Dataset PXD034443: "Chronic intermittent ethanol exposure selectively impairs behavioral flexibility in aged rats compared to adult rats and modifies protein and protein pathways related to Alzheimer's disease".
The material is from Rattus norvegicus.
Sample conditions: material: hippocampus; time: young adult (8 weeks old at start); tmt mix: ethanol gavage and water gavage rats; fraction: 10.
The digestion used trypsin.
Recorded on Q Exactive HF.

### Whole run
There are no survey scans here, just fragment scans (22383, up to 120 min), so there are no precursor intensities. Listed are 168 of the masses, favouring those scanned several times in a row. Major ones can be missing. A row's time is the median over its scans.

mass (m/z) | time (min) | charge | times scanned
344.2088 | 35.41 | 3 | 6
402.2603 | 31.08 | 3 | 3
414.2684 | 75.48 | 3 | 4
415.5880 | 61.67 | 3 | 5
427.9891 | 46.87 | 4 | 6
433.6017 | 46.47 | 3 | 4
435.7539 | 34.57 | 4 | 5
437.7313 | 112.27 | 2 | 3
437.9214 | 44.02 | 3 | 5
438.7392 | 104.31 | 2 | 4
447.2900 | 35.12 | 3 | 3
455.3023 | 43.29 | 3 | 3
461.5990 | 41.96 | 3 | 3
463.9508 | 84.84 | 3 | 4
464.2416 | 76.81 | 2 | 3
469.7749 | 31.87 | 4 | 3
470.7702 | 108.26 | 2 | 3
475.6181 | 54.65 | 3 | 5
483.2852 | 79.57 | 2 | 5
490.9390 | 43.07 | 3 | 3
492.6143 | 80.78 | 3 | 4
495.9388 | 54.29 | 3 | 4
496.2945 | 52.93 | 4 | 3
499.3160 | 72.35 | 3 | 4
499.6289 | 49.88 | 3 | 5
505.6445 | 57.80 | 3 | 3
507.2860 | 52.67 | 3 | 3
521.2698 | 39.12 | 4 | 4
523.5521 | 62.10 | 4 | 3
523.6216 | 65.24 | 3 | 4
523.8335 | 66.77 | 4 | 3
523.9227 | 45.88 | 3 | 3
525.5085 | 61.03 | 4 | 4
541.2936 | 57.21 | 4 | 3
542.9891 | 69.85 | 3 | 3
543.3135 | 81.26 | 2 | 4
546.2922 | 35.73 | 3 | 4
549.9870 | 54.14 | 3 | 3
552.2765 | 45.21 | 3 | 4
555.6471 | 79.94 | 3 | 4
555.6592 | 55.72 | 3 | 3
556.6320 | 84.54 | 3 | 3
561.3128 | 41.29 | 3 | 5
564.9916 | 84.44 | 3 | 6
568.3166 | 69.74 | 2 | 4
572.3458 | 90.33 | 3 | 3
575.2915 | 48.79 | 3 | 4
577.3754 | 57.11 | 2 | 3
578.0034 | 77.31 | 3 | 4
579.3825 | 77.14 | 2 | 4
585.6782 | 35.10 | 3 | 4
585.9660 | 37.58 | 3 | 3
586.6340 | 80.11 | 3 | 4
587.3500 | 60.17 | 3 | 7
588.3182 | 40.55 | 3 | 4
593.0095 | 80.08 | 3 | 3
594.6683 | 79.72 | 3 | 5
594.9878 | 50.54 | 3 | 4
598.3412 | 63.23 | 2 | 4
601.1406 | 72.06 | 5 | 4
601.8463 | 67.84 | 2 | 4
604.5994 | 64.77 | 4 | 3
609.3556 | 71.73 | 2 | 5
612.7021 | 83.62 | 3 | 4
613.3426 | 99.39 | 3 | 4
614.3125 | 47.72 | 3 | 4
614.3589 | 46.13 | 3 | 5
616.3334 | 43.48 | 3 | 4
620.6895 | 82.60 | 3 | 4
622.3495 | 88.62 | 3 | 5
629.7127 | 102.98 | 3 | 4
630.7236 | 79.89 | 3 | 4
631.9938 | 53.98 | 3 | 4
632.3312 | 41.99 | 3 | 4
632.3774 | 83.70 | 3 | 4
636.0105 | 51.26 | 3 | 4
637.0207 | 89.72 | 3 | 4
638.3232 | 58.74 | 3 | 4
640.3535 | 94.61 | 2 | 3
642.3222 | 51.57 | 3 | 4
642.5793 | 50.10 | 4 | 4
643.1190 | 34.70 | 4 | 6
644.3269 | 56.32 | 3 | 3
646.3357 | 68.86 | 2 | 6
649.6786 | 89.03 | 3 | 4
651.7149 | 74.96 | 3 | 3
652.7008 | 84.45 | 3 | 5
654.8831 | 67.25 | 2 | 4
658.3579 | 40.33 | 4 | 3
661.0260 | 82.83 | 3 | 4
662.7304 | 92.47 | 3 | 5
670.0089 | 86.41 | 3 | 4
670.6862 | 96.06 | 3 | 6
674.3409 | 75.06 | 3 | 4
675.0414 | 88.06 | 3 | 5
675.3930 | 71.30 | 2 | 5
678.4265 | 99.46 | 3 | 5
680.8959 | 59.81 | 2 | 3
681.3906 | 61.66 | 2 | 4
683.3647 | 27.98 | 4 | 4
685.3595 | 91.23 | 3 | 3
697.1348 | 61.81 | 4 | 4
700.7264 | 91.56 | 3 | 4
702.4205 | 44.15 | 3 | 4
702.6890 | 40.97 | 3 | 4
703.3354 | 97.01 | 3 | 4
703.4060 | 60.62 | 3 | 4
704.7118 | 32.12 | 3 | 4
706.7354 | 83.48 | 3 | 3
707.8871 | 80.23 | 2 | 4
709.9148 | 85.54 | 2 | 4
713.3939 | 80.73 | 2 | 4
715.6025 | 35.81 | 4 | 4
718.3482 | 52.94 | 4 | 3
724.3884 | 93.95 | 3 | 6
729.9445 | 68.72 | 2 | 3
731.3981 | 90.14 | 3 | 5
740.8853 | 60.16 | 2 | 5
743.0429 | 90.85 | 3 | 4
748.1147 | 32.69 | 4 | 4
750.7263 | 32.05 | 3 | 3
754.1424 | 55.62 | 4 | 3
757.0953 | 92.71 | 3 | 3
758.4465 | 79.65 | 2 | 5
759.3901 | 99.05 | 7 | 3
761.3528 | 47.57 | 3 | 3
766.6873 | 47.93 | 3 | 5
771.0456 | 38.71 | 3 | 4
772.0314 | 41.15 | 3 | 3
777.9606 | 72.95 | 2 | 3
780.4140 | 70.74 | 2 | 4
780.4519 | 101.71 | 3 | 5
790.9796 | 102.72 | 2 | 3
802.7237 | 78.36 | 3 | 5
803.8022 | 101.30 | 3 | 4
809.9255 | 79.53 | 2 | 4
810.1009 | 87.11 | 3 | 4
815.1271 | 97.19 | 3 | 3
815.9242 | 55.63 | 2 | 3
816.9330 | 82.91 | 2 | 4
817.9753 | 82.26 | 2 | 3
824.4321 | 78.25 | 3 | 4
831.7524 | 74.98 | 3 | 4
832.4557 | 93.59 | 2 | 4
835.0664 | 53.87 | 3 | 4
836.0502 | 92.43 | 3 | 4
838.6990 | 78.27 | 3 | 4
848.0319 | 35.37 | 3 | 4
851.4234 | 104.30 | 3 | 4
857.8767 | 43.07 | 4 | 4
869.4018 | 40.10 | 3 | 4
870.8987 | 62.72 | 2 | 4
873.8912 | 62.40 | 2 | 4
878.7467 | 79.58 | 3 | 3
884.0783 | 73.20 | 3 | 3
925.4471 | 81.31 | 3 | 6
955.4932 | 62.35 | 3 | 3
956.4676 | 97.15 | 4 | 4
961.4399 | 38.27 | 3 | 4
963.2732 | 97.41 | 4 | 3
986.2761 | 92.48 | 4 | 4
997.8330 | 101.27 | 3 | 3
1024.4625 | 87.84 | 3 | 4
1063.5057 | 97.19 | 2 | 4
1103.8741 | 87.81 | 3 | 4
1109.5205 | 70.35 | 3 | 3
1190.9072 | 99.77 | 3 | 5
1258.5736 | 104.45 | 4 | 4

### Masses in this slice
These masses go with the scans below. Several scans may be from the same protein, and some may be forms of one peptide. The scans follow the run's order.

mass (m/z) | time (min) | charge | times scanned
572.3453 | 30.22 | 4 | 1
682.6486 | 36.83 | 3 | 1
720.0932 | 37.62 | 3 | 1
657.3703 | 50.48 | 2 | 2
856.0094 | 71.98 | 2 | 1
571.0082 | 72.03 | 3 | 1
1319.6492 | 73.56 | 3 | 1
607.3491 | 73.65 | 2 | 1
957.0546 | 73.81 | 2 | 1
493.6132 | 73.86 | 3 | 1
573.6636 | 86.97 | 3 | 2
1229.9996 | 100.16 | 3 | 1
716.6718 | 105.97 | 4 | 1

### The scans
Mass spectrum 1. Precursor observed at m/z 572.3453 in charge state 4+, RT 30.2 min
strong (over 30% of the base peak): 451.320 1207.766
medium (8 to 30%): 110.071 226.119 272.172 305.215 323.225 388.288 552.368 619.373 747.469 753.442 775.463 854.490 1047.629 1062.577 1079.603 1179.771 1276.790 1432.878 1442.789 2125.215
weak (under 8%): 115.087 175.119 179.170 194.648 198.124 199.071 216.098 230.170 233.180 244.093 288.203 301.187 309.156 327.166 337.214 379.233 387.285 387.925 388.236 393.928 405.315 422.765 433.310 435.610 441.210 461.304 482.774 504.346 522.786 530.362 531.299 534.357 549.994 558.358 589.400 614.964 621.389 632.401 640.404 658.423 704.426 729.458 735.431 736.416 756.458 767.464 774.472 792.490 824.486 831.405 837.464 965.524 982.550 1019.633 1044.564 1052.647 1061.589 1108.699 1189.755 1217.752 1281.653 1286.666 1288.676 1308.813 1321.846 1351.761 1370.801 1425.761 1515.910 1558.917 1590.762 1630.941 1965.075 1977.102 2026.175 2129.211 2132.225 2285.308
Annotated peaks:
internal PQ-CO: 198.124
internal TN: 216.098
internal PQ: 226.119
internal ADG: 244.093
b(3)-H2O²⁺: 301.187
intact tag: 305.215
internal PQT-H2O: 309.156
internal PQT: 327.166
b(5)-H2O²⁺: 379.233
b(5)²⁺: 388.236
a(1): 405.315
b(1): 433.310
b(7)³⁺: 435.610
internal PQTN: 441.210
y(1): 451.320
y(6)-H2O²⁺: 482.774
b(2): 504.346
internal K[+304.2071]P: 530.362
y(7)-H2O²⁺: 531.299
y(2)-H2O: 534.357
b(10)³⁺: 549.994
y(2): 552.368
internal GVK[+304.2071]: 589.400
b(3): 619.373
y(3)-H2O: 621.389
internal K[+304.2071]PQ: 658.423
internal DGVK[+304.2071]: 704.426
y(4)-H2O: 735.431
y(4)-NH3: 736.416
a(5): 747.469
y(4): 753.442
y(8)²⁺: 756.458
b(9)²⁺: 767.464
b(5): 775.463
b(10)²⁺: 824.486
y(5)-NH3: 837.464
y(5): 854.490
y(6)-NH3: 965.524
y(6): 982.550
y(7)-H2O: 1061.589
y(7)-NH3: 1062.577
y(7): 1079.603
a(6): 1179.771
b(6)-H2O: 1189.755
b(6): 1207.766
b(8): 1432.878
b(9)-H2O: 1515.910
b(10)-NH3: 1630.941
Rank 1: [+304.2071]-KADGVK[+304.2071]PQTNSTK[+304.2071] (medium); or K[+304.2071]ADGVK[+304.2071]PQTNSTK[+304.2071] (very low)
Too few site-determining ions to place the modification firmly.

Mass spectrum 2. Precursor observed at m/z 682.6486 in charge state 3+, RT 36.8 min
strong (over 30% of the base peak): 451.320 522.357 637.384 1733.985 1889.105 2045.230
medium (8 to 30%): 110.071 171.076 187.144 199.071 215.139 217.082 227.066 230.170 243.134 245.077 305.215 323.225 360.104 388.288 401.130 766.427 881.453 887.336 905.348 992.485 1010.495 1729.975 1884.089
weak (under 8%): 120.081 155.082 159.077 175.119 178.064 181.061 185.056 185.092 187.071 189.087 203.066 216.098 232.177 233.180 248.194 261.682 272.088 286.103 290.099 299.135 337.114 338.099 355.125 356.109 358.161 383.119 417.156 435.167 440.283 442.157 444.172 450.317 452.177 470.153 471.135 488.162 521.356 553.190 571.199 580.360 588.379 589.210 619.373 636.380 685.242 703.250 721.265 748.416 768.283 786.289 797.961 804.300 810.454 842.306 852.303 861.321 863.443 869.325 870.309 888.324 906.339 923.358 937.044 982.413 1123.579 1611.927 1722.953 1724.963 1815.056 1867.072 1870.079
Annotated peaks:
internal DA-CO: 159.077
internal SD-H2O: 185.056
internal DA: 187.071
internal TI-CO: 187.144
a(2): 189.087
b(2)-H2O: 199.071
internal SD: 203.066
internal TI: 215.139
internal TN: 216.098
b(2): 217.082
internal ED-H2O: 227.066
internal IE: 243.134
internal ED: 245.077
y(2)²⁺: 261.682
internal SSD-H2O: 272.088
b(3)-H2O: 286.103
internal SSD: 290.099
intact tag: 305.215
internal IED: 358.161
internal DED: 360.104
b(4)-H2O: 401.130
y(1): 451.320
b(5)-H2O: 488.162
y(2): 522.357
b(6)-H2O: 589.210
y(3)-H2O: 619.373
y(3): 637.384
b(7)-H2O: 703.250
b(7): 721.265
y(4)-H2O: 748.416
y(4): 766.427
b(8)-H2O: 804.300
y(5)-H2O: 863.443
y(5): 881.453
b(9)-H2O: 905.348
b(9)-NH3: 906.339
b(9): 923.358
y(6)-H2O: 992.485
y(6): 1010.495
y(7): 1123.579
Rank 1: ESSDSTNTTIEDEDAK[+304.2071] (high)

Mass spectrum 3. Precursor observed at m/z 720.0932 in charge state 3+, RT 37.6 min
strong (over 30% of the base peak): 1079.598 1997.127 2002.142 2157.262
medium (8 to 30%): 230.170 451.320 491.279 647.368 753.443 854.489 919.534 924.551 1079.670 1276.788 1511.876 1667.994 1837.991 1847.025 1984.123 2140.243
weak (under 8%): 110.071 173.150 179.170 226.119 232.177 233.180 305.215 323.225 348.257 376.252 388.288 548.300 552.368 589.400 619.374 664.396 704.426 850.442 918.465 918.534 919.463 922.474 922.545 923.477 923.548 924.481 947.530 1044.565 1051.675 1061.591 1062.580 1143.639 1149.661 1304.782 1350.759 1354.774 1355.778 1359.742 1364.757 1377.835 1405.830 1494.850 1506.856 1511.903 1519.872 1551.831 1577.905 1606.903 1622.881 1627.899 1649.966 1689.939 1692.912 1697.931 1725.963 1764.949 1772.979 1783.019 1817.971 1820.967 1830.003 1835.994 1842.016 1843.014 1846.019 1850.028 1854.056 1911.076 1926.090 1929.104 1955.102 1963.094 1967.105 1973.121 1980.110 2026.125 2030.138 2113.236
Annotated peaks:
intact tag: 305.215
a(1): 348.257
b(1): 376.252
y(1): 451.320
b(2): 491.279
b(3): 548.300
y(2): 552.368
internal GVK[+304.2071]: 589.400
a(4): 619.374
b(4): 647.368
internal DGVK[+304.2071]: 704.426
y(4): 753.443
y(5): 854.489
a(5): 1051.675
y(7)-H2O: 1061.591
y(7)-NH3: 1062.580
y(7): 1079.598
b(5): 1079.670
a(7): 1276.788
b(7): 1304.782
a(8): 1377.835
b(8): 1405.830
y(8): 1511.903
b(9): 1519.872
b(10): 1606.903
y(10): 1667.994
b(11)-H2O: 1689.939
y(11): 1783.019
Rank 1: [+304.2071]-ADGVK[+304.2071]PQTNSTK[+304.2071] (high)

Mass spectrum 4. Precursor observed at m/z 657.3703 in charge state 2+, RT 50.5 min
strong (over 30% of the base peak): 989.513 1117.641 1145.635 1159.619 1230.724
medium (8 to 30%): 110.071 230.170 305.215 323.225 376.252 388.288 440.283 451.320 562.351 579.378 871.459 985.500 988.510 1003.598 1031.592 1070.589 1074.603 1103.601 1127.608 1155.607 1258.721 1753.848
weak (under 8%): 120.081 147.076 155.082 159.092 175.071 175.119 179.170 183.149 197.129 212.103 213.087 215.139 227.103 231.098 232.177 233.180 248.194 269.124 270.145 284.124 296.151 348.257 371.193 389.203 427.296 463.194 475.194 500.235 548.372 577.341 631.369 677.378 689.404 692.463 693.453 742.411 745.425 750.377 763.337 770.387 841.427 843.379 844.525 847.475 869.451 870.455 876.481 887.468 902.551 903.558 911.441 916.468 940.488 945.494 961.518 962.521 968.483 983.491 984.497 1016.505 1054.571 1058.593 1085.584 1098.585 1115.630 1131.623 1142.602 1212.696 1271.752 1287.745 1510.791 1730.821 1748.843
Annotated peaks: nothing assigned
Rank 1: not identified

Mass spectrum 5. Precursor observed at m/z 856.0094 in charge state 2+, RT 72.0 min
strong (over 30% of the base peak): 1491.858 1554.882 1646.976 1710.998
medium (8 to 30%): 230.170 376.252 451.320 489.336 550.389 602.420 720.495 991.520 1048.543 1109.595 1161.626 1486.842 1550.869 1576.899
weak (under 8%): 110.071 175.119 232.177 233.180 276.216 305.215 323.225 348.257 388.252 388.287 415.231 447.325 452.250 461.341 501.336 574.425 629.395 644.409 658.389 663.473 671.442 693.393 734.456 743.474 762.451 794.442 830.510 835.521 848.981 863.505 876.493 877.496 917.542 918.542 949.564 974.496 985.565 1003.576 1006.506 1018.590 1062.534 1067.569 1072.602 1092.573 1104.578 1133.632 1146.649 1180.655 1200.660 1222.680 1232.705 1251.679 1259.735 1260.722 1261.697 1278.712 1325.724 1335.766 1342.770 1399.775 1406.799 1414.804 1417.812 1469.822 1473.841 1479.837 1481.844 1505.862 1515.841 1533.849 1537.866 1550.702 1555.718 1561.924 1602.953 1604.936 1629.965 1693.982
Annotated peaks:
intact tag: 305.215
a(1): 348.257
b(1): 376.252
y(1): 451.320
a(2): 461.341
b(2): 489.336
y(2): 550.389
a(3): 574.425
b(3): 602.420
y(3): 663.473
y(4): 720.495
a(4): 734.456
b(4): 762.451
y(5): 835.521
b(5): 876.493
b(5) iso1: 877.496
y(6): 949.564
b(6)-NH3: 974.496
b(6): 991.520
b(7): 1048.543
y(7)-NH3: 1092.573
y(7): 1109.595
a(8): 1133.632
b(8): 1161.626
y(8): 1222.680
y(9): 1335.766
precursor: 1710.998
Rank 1: [+304.2071]-AILC[+57.0215]NDGLVK[+304.2071] (high)
Likely co-fragmented peptide: [+304.2071]-M[+15.9949]LQTSSVLVSGLR, 2+, precursor 855.99. Ions: y(1) 175.119, y(6) 644.409, b(3) 693.393, y(7) 743.474, b(4) 794.442, y(8) 830.510, y(9) 917.542, y(10) 1018.590, b(7) 1067.569, y(11) 1146.649, b(8) 1180.655, y(12) 1259.735

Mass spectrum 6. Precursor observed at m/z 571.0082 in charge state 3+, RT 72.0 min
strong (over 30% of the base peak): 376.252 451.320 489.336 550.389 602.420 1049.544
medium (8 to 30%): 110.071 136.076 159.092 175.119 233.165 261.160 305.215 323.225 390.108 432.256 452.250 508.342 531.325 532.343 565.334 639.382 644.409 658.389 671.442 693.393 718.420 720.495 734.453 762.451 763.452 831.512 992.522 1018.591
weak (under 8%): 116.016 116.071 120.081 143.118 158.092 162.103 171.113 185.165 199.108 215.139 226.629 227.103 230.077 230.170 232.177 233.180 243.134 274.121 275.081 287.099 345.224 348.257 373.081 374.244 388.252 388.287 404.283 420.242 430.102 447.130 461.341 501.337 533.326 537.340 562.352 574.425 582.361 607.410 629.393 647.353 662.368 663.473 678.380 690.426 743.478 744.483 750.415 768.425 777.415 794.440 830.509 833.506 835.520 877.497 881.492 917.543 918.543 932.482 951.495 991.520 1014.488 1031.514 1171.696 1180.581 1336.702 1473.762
Same neutral mass as scan 5, at another charge and at about the same time. The peaks in common include that scan's b(3), b(4), b(6), y(1), y(2), y(3), y(4) and y(5).
Annotated peaks:
internal GL-CO: 143.118
internal GL: 171.113
internal ND: 230.077
internal LC[+57.0215]: 274.121
internal C[+57.0215]N: 275.081
internal NDG: 287.099
intact tag: 305.215
a(1): 348.257
b(1): 376.252
internal C[+57.0215]ND: 390.108
internal C[+57.0215]NDG: 447.130
y(1): 451.320
a(2): 461.341
b(2): 489.336
y(2): 550.389
precursor-NH3³⁺: 565.334
a(3): 574.425
b(3): 602.420
y(3): 663.473
y(4): 720.495
a(4): 734.453
b(4): 762.451
y(5): 835.520
b(6): 991.520
b(7)-NH3: 1031.514
Rank 1: [+304.2071]-AILC[+57.0215]NDGLVK[+304.2071] (high)

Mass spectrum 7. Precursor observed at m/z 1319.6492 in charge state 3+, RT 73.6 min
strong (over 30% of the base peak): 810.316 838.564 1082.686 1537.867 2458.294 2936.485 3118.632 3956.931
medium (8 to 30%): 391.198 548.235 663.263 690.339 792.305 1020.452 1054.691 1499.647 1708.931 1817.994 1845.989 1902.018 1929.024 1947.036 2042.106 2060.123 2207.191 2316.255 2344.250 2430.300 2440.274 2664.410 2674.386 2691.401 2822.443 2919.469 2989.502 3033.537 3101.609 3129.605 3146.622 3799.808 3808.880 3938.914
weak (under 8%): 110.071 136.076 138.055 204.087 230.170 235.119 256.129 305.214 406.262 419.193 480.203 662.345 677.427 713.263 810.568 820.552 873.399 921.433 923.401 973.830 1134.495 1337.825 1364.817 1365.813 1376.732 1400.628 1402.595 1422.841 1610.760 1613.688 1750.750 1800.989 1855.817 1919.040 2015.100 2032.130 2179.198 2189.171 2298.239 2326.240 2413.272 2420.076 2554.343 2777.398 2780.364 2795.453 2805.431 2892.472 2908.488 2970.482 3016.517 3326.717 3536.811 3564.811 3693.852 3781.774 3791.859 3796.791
Annotated peaks:
imm(H): 110.071
imm(Y): 136.076
internal PH: 235.119
internal PTG: 256.129
intact tag: 305.214
b(1): 406.262
internal PTGY: 419.193
internal NPHM: 480.203
internal PTGYE: 548.235
internal PTGYED: 663.263
internal K[+304.2071]PF: 677.427
internal PHMNPL: 690.339
y(6): 713.263
y(7)-H2O: 792.305
y(7): 810.316
a(2): 810.568
b(2)-H2O: 820.552
b(2): 838.564
y(8): 923.401
y(9): 1020.452
a(4): 1054.691
b(4): 1082.686
y(10): 1134.495
a(6): 1337.825
b(6): 1365.813
y(12): 1402.595
b(7): 1422.841
y(13): 1499.647
b(8): 1537.867
y(14): 1613.688
b(10): 1708.931
y(15): 1750.750
a(11): 1817.994
b(11): 1845.989
a(12): 1919.040
b(12)-H2O: 1929.024
b(12): 1947.036
a(13): 2032.130
b(13)-H2O: 2042.106
b(13): 2060.123
a(14): 2179.198
b(14)-H2O: 2189.171
b(14): 2207.191
a(15): 2316.255
b(15)-H2O: 2326.240
b(15): 2344.250
y(21): 2420.076
a(16): 2430.300
b(16)-H2O: 2440.274
b(16): 2458.294
b(18)-H2O: 2674.386
b(19)-H2O: 2805.431
b(20)-H2O: 2919.469
b(21)-H2O: 3016.517
b(22)-H2O: 3129.605
b(28)-H2O: 3791.859
precursor: 3956.931
Rank 1: [+304.2071]-TK[+304.2071]PFPWGDGNHTLFHNPHMNPLPTGYEDE (high)

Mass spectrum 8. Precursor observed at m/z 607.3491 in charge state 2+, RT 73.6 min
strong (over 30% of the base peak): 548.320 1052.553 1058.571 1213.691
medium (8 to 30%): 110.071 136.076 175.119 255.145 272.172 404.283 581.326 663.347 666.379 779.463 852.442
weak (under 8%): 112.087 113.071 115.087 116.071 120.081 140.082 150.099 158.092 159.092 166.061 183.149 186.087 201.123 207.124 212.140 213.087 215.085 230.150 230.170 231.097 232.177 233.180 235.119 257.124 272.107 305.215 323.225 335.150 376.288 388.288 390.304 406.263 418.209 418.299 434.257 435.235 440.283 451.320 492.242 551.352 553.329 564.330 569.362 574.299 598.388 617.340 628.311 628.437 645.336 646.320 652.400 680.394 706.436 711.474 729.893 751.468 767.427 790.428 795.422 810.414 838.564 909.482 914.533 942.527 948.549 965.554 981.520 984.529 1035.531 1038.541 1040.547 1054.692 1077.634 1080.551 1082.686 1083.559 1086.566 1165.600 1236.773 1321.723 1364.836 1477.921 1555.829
Annotated peaks:
imm(R-NH3): 112.087
imm(F): 120.081
imm(Y): 136.076
y(1)-NH3: 158.092
y(1): 175.119
y(2)-NH3: 255.145
y(2): 272.172
intact tag: 305.215
a(1): 376.288
b(1): 404.283
y(3)-NH3: 418.209
y(3): 435.235
y(4): 548.320
b(2): 551.352
y(5)-NH3: 646.320
y(5): 663.347
b(3): 666.379
a(4): 751.468
b(4): 779.463
y(6): 810.414
a(5): 914.533
b(5): 942.527
precursor: 1213.691
Rank 1: [+304.2071]-VFN[+0.9840]LYPR (high)

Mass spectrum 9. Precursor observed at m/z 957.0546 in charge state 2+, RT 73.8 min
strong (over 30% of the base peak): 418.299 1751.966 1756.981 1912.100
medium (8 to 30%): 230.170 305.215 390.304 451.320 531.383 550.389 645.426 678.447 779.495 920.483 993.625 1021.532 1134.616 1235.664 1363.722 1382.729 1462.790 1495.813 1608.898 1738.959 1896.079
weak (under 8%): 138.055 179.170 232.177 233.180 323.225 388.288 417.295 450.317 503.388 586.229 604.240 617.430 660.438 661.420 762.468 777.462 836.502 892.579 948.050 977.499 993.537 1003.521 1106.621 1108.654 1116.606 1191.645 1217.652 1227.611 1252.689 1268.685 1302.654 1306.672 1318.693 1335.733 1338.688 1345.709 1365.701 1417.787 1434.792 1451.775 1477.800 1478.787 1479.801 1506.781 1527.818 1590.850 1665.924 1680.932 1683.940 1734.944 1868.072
Annotated peaks:
intact tag: 305.215
a(1): 390.304
b(1): 418.299
y(1): 451.320
a(2): 503.388
b(2): 531.383
y(2): 550.389
a(3): 617.430
b(3): 645.426
y(3)-H2O: 660.438
y(3)-NH3: 661.420
y(3): 678.447
y(4)-NH3: 762.468
y(4): 779.495
y(5): 892.579
b(5): 920.483
precursor-H2O²⁺: 948.050
a(6): 993.537
y(6): 993.625
b(6)-H2O: 1003.521
b(6): 1021.532
a(7): 1106.621
y(7): 1108.654
b(7)-H2O: 1116.606
b(7): 1134.616
b(8)-H2O: 1217.652
b(8): 1235.664
y(8): 1268.685
a(9): 1335.733
b(9)-H2O: 1345.709
b(9): 1363.722
y(9)-NH3: 1365.701
y(9): 1382.729
a(10): 1434.792
b(10): 1462.790
y(10)-H2O: 1477.800
y(10)-NH3: 1478.787
y(10)-NH3 iso1: 1479.801
y(10): 1495.813
Rank 1: [+304.2071]-ILNC[+57.0215]DTITQVK[+304.2071] (high)

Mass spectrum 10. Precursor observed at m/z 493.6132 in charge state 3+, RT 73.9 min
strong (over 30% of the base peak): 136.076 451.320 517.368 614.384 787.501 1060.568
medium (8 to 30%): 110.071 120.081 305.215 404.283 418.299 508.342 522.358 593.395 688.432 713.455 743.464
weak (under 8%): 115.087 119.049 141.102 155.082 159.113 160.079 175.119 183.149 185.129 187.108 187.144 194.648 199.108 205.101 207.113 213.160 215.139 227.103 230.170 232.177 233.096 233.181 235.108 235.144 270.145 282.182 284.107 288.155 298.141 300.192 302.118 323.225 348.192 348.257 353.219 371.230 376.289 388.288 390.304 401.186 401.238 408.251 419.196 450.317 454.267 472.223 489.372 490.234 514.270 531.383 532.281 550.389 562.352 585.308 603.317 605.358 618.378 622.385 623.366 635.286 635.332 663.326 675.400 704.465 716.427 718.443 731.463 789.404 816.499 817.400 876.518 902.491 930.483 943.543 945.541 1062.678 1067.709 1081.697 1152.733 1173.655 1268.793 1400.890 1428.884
Annotated peaks:
imm(Y): 136.076
a(2): 205.101
b(2): 233.096
internal TSV-H2O: 270.145
internal SVI-H2O: 282.182
internal TSV: 288.155
internal SVI: 300.192
b(3)-H2O: 302.118
intact tag: 305.215
internal IAY: 348.192
internal SVIA: 371.230
b(4)-H2O: 401.186
internal TSVI: 401.238
b(4): 419.196
y(1): 451.320
b(5)-H2O: 514.270
b(5): 532.281
b(6)-H2O: 585.308
b(6): 603.317
y(2): 614.384
y(3): 713.455
y(4): 876.518
Rank 1: MTSVIAYVYK[+304.2071] (high)

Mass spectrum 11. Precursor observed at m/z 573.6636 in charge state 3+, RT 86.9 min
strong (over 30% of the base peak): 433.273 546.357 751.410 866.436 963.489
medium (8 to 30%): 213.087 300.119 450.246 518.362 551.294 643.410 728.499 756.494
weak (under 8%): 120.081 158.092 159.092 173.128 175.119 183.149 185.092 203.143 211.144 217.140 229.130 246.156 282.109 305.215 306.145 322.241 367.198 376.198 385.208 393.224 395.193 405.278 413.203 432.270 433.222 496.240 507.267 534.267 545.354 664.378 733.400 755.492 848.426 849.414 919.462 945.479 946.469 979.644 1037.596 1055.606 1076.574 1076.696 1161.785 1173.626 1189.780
Annotated peaks:
imm(F): 120.081
y(1)-NH3: 158.092
y(1): 175.119
internal LP-CO: 183.149
internal PD-CO: 185.092
internal LP: 211.144
internal PD: 213.087
y(2)-NH3: 229.130
y(2): 246.156
internal PDS-H2O: 282.109
internal PDS: 300.119
intact tag: 305.215
internal TGF: 306.145
y(3)-NH3: 376.198
y(3): 393.224
a(1): 405.278
internal LPDS: 413.203
y(4)-NH3: 433.222
b(1): 433.273
y(4): 450.246
a(2): 518.362
y(5)-NH3: 534.267
b(2): 546.357
y(5): 551.294
b(3): 643.410
y(6): 664.378
a(4): 728.499
y(7)-H2O: 733.400
y(7): 751.410
b(4): 756.494
y(8)-H2O: 848.426
y(8)-NH3: 849.414
y(8): 866.436
y(9)-H2O: 945.479
y(9)-NH3: 946.469
y(9): 963.489
b(7)-H2O: 1037.596
b(7): 1055.606
y(10): 1076.574
y(11): 1173.626
Rank 1: [+304.2071]-QLPLPDSITGFAR (high)

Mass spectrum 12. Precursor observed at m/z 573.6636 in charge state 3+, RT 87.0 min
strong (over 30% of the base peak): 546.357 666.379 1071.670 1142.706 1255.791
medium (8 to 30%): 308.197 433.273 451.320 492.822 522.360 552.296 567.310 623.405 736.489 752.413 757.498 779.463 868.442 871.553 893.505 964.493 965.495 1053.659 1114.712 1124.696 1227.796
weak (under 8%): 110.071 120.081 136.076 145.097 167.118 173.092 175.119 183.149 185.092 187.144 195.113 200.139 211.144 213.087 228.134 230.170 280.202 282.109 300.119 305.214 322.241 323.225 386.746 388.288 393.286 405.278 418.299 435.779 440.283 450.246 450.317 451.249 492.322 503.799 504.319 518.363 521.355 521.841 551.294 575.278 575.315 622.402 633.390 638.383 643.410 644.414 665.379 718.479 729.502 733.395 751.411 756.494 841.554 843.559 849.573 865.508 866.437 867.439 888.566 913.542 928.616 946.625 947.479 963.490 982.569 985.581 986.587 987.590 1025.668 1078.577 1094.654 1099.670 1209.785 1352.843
The same precursor as scan 11 and at about the same time. Shared peaks include that scan's b(3), b(4), y(1), y(4), y(5), y(7), y(8) and y(9).
Annotated peaks:
imm(F): 120.081
y(1): 175.119
intact tag: 305.214
a(1): 405.278
b(1): 433.273
y(4): 450.246
a(2): 518.363
b(2): 546.357
y(5): 551.294
b(3): 643.410
y(7)-H2O: 733.395
y(7): 751.411
b(4): 756.494
y(8): 866.437
y(9): 963.490
Rank 1: [+304.2071]-QLPLPDSITGFAR (fairly high)

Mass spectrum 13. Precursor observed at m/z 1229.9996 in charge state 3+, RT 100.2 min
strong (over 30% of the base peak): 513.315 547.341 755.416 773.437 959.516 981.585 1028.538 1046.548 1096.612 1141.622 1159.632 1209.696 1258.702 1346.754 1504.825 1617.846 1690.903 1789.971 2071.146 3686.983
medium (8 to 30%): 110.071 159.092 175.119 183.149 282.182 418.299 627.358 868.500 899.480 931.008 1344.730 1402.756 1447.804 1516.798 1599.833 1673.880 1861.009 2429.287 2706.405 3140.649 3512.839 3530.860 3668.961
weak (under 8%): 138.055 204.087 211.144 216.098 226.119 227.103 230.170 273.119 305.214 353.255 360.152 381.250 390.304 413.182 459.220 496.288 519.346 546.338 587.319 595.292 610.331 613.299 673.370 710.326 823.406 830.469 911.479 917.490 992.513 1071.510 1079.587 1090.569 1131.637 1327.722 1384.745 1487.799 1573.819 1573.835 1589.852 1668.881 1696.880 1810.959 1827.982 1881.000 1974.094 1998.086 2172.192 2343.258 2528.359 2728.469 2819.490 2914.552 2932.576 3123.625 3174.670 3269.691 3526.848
Annotated peaks:
imm(H): 110.071
imm(W): 159.092
y(1): 175.119
internal PI-CO: 183.149
internal PI: 211.144
internal NT: 216.098
internal PQ: 226.119
internal EP: 227.103
internal GNT: 273.119
internal PIA: 282.182
intact tag: 305.214
internal SGNT: 360.152
internal PIAV: 381.250
a(1): 390.304
internal PEW: 413.182
b(1): 418.299
y(4)-NH3: 496.288
y(4): 513.315
a(2): 519.346
b(2): 547.341
y(5)-NH3: 610.331
internal PEWSI: 613.299
y(5): 627.358
y(6): 755.416
b(4): 773.437
y(7): 868.500
y(16)²⁺: 931.008
b(5): 959.516
y(8): 981.585
b(6)-H2O: 1028.538
b(6): 1046.548
y(9)-NH3: 1079.587
y(9): 1096.612
a(7): 1131.637
b(7)-H2O: 1141.622
b(7): 1159.632
y(10): 1209.696
b(8): 1258.702
b(9)-H2O: 1327.722
y(11): 1346.754
b(10)-H2O: 1384.745
b(10): 1402.756
y(12): 1447.804
y(13)-NH3: 1487.799
y(13): 1504.825
b(11): 1516.798
a(12): 1589.852
b(12)-H2O: 1599.833
b(12): 1617.846
y(14)-NH3: 1673.880
y(14): 1690.903
b(13)-H2O: 1696.880
y(15): 1789.971
b(14)-NH3: 1810.959
b(14): 1827.982
y(16): 1861.009
b(15)-H2O: 1881.000
y(17): 1974.094
b(16): 1998.086
y(18): 2071.146
y(19): 2172.192
y(21): 2343.258
y(28)-H2O: 3123.625
Rank 1: [+304.2071]-IEPEWSIVSGNTPIAVWGTHLDLIQNPQIR (high)

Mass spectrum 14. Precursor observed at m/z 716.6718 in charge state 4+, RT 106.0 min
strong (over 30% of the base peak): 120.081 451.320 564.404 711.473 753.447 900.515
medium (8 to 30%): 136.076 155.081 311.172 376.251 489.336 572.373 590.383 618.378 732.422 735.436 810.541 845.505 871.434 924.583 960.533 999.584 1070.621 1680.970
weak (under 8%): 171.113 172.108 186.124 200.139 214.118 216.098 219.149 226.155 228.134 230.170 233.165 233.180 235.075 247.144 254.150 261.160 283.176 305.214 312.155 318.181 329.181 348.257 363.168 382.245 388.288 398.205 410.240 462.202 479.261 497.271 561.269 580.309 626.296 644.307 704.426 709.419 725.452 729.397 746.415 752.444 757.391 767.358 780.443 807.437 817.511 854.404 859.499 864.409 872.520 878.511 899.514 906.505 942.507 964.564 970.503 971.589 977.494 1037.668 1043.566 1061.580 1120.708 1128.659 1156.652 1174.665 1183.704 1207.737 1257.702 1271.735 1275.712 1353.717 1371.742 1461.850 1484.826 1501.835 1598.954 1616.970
Annotated peaks:
imm(F): 120.081
imm(Y): 136.076
internal PG: 155.081
internal VA: 171.113
internal NV-CO: 186.124
internal LN-CO: 200.139
internal NV: 214.118
internal FV-CO: 219.149
internal LN: 228.134
internal FL-CO: 233.165
internal SM[+15.9949]: 235.075
internal FV: 247.144
internal PGV: 254.150
internal FL: 261.160
intact tag: 305.214
internal PGVG: 311.172
internal FVA: 318.181
a(1): 348.257
b(1): 376.251
internal PGVGV: 410.240
y(1): 451.320
internal SM[+15.9949]LN: 462.202
b(2): 489.336
internal PGVGVS: 497.271
y(2): 564.404
b(3)-H2O: 572.373
b(3): 590.383
y(3): 711.473
a(4): 725.452
b(4)-H2O: 735.436
b(4): 753.447
y(4): 810.541
a(5): 872.520
b(5): 900.515
y(5): 924.583
a(6): 971.589
b(6): 999.584
y(6): 1037.668
b(7): 1070.621
y(7)-CH4SO: 1120.708
b(8): 1183.704
y(8)-CH4SO: 1207.737
y(8): 1271.735
y(13)-CH4SO: 1616.970
y(13): 1680.970
Rank 1: [+304.2071]-ALTYFVALPGVGVSM[+15.9949]LNVFLK[+304.2071] (high)

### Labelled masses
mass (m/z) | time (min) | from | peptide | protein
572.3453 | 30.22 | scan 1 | [+304.2071]-KADGVK[+304.2071]PQTNSTK[+304.2071] (site uncertain) | Camk2b
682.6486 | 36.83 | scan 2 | ESSDSTNTTIEDEDAK[+304.2071] | Camk2b
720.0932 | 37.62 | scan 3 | [+304.2071]-ADGVK[+304.2071]PQTNSTK[+304.2071] | Camk2b
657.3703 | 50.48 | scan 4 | unknown | -
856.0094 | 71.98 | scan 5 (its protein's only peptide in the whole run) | [+304.2071]-AILC[+57.0215]NDGLVK[+304.2071] | Pick1 (rests on one peptide)
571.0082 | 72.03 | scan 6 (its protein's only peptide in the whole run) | [+304.2071]-AILC[+57.0215]NDGLVK[+304.2071] | Pick1 (rests on one peptide)
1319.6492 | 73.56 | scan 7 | [+304.2071]-TK[+304.2071]PFPWGDGNHTLFHNPHMNPLPTGYEDE | Cox6a1
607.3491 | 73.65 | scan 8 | [+304.2071]-VFN[+0.9840]LYPR | Dpysl2
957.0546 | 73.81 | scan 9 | [+304.2071]-ILNC[+57.0215]DTITQVK[+304.2071] | Plxna4
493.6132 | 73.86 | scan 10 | MTSVIAYVYK[+304.2071] | Plxna4
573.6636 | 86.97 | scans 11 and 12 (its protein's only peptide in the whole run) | [+304.2071]-QLPLPDSITGFAR | Cisd2 (rests on one peptide)
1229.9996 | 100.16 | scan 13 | [+304.2071]-IEPEWSIVSGNTPIAVWGTHLDLIQNPQIR | Plxna4
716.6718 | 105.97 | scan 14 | [+304.2071]-ALTYFVALPGVGVSM[+15.9949]LNVFLK[+304.2071] | Cox6a1

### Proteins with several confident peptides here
- Scans 1, 2 and 3: 3 peptides of Calcium/calmodulin-dependent protein kinase type II subunit beta (Camk2b, P08413). These scans cover residues 348-360 and 393-408 of its 542 residues.
- Scans 7 and 14: 2 peptides of Cytochrome c oxidase subunit 6A1, mitochondrial (Cox6a1, P10818). These scans cover residues 42-62 and 83-111 of its 111 residues.
- Scans 9, 10 and 13: 3 peptides of Plexin-A4 (Plxna4, D3ZES7). These scans cover residues 431-440, 1044-1073 and 1518-1528 of its 1893 residues.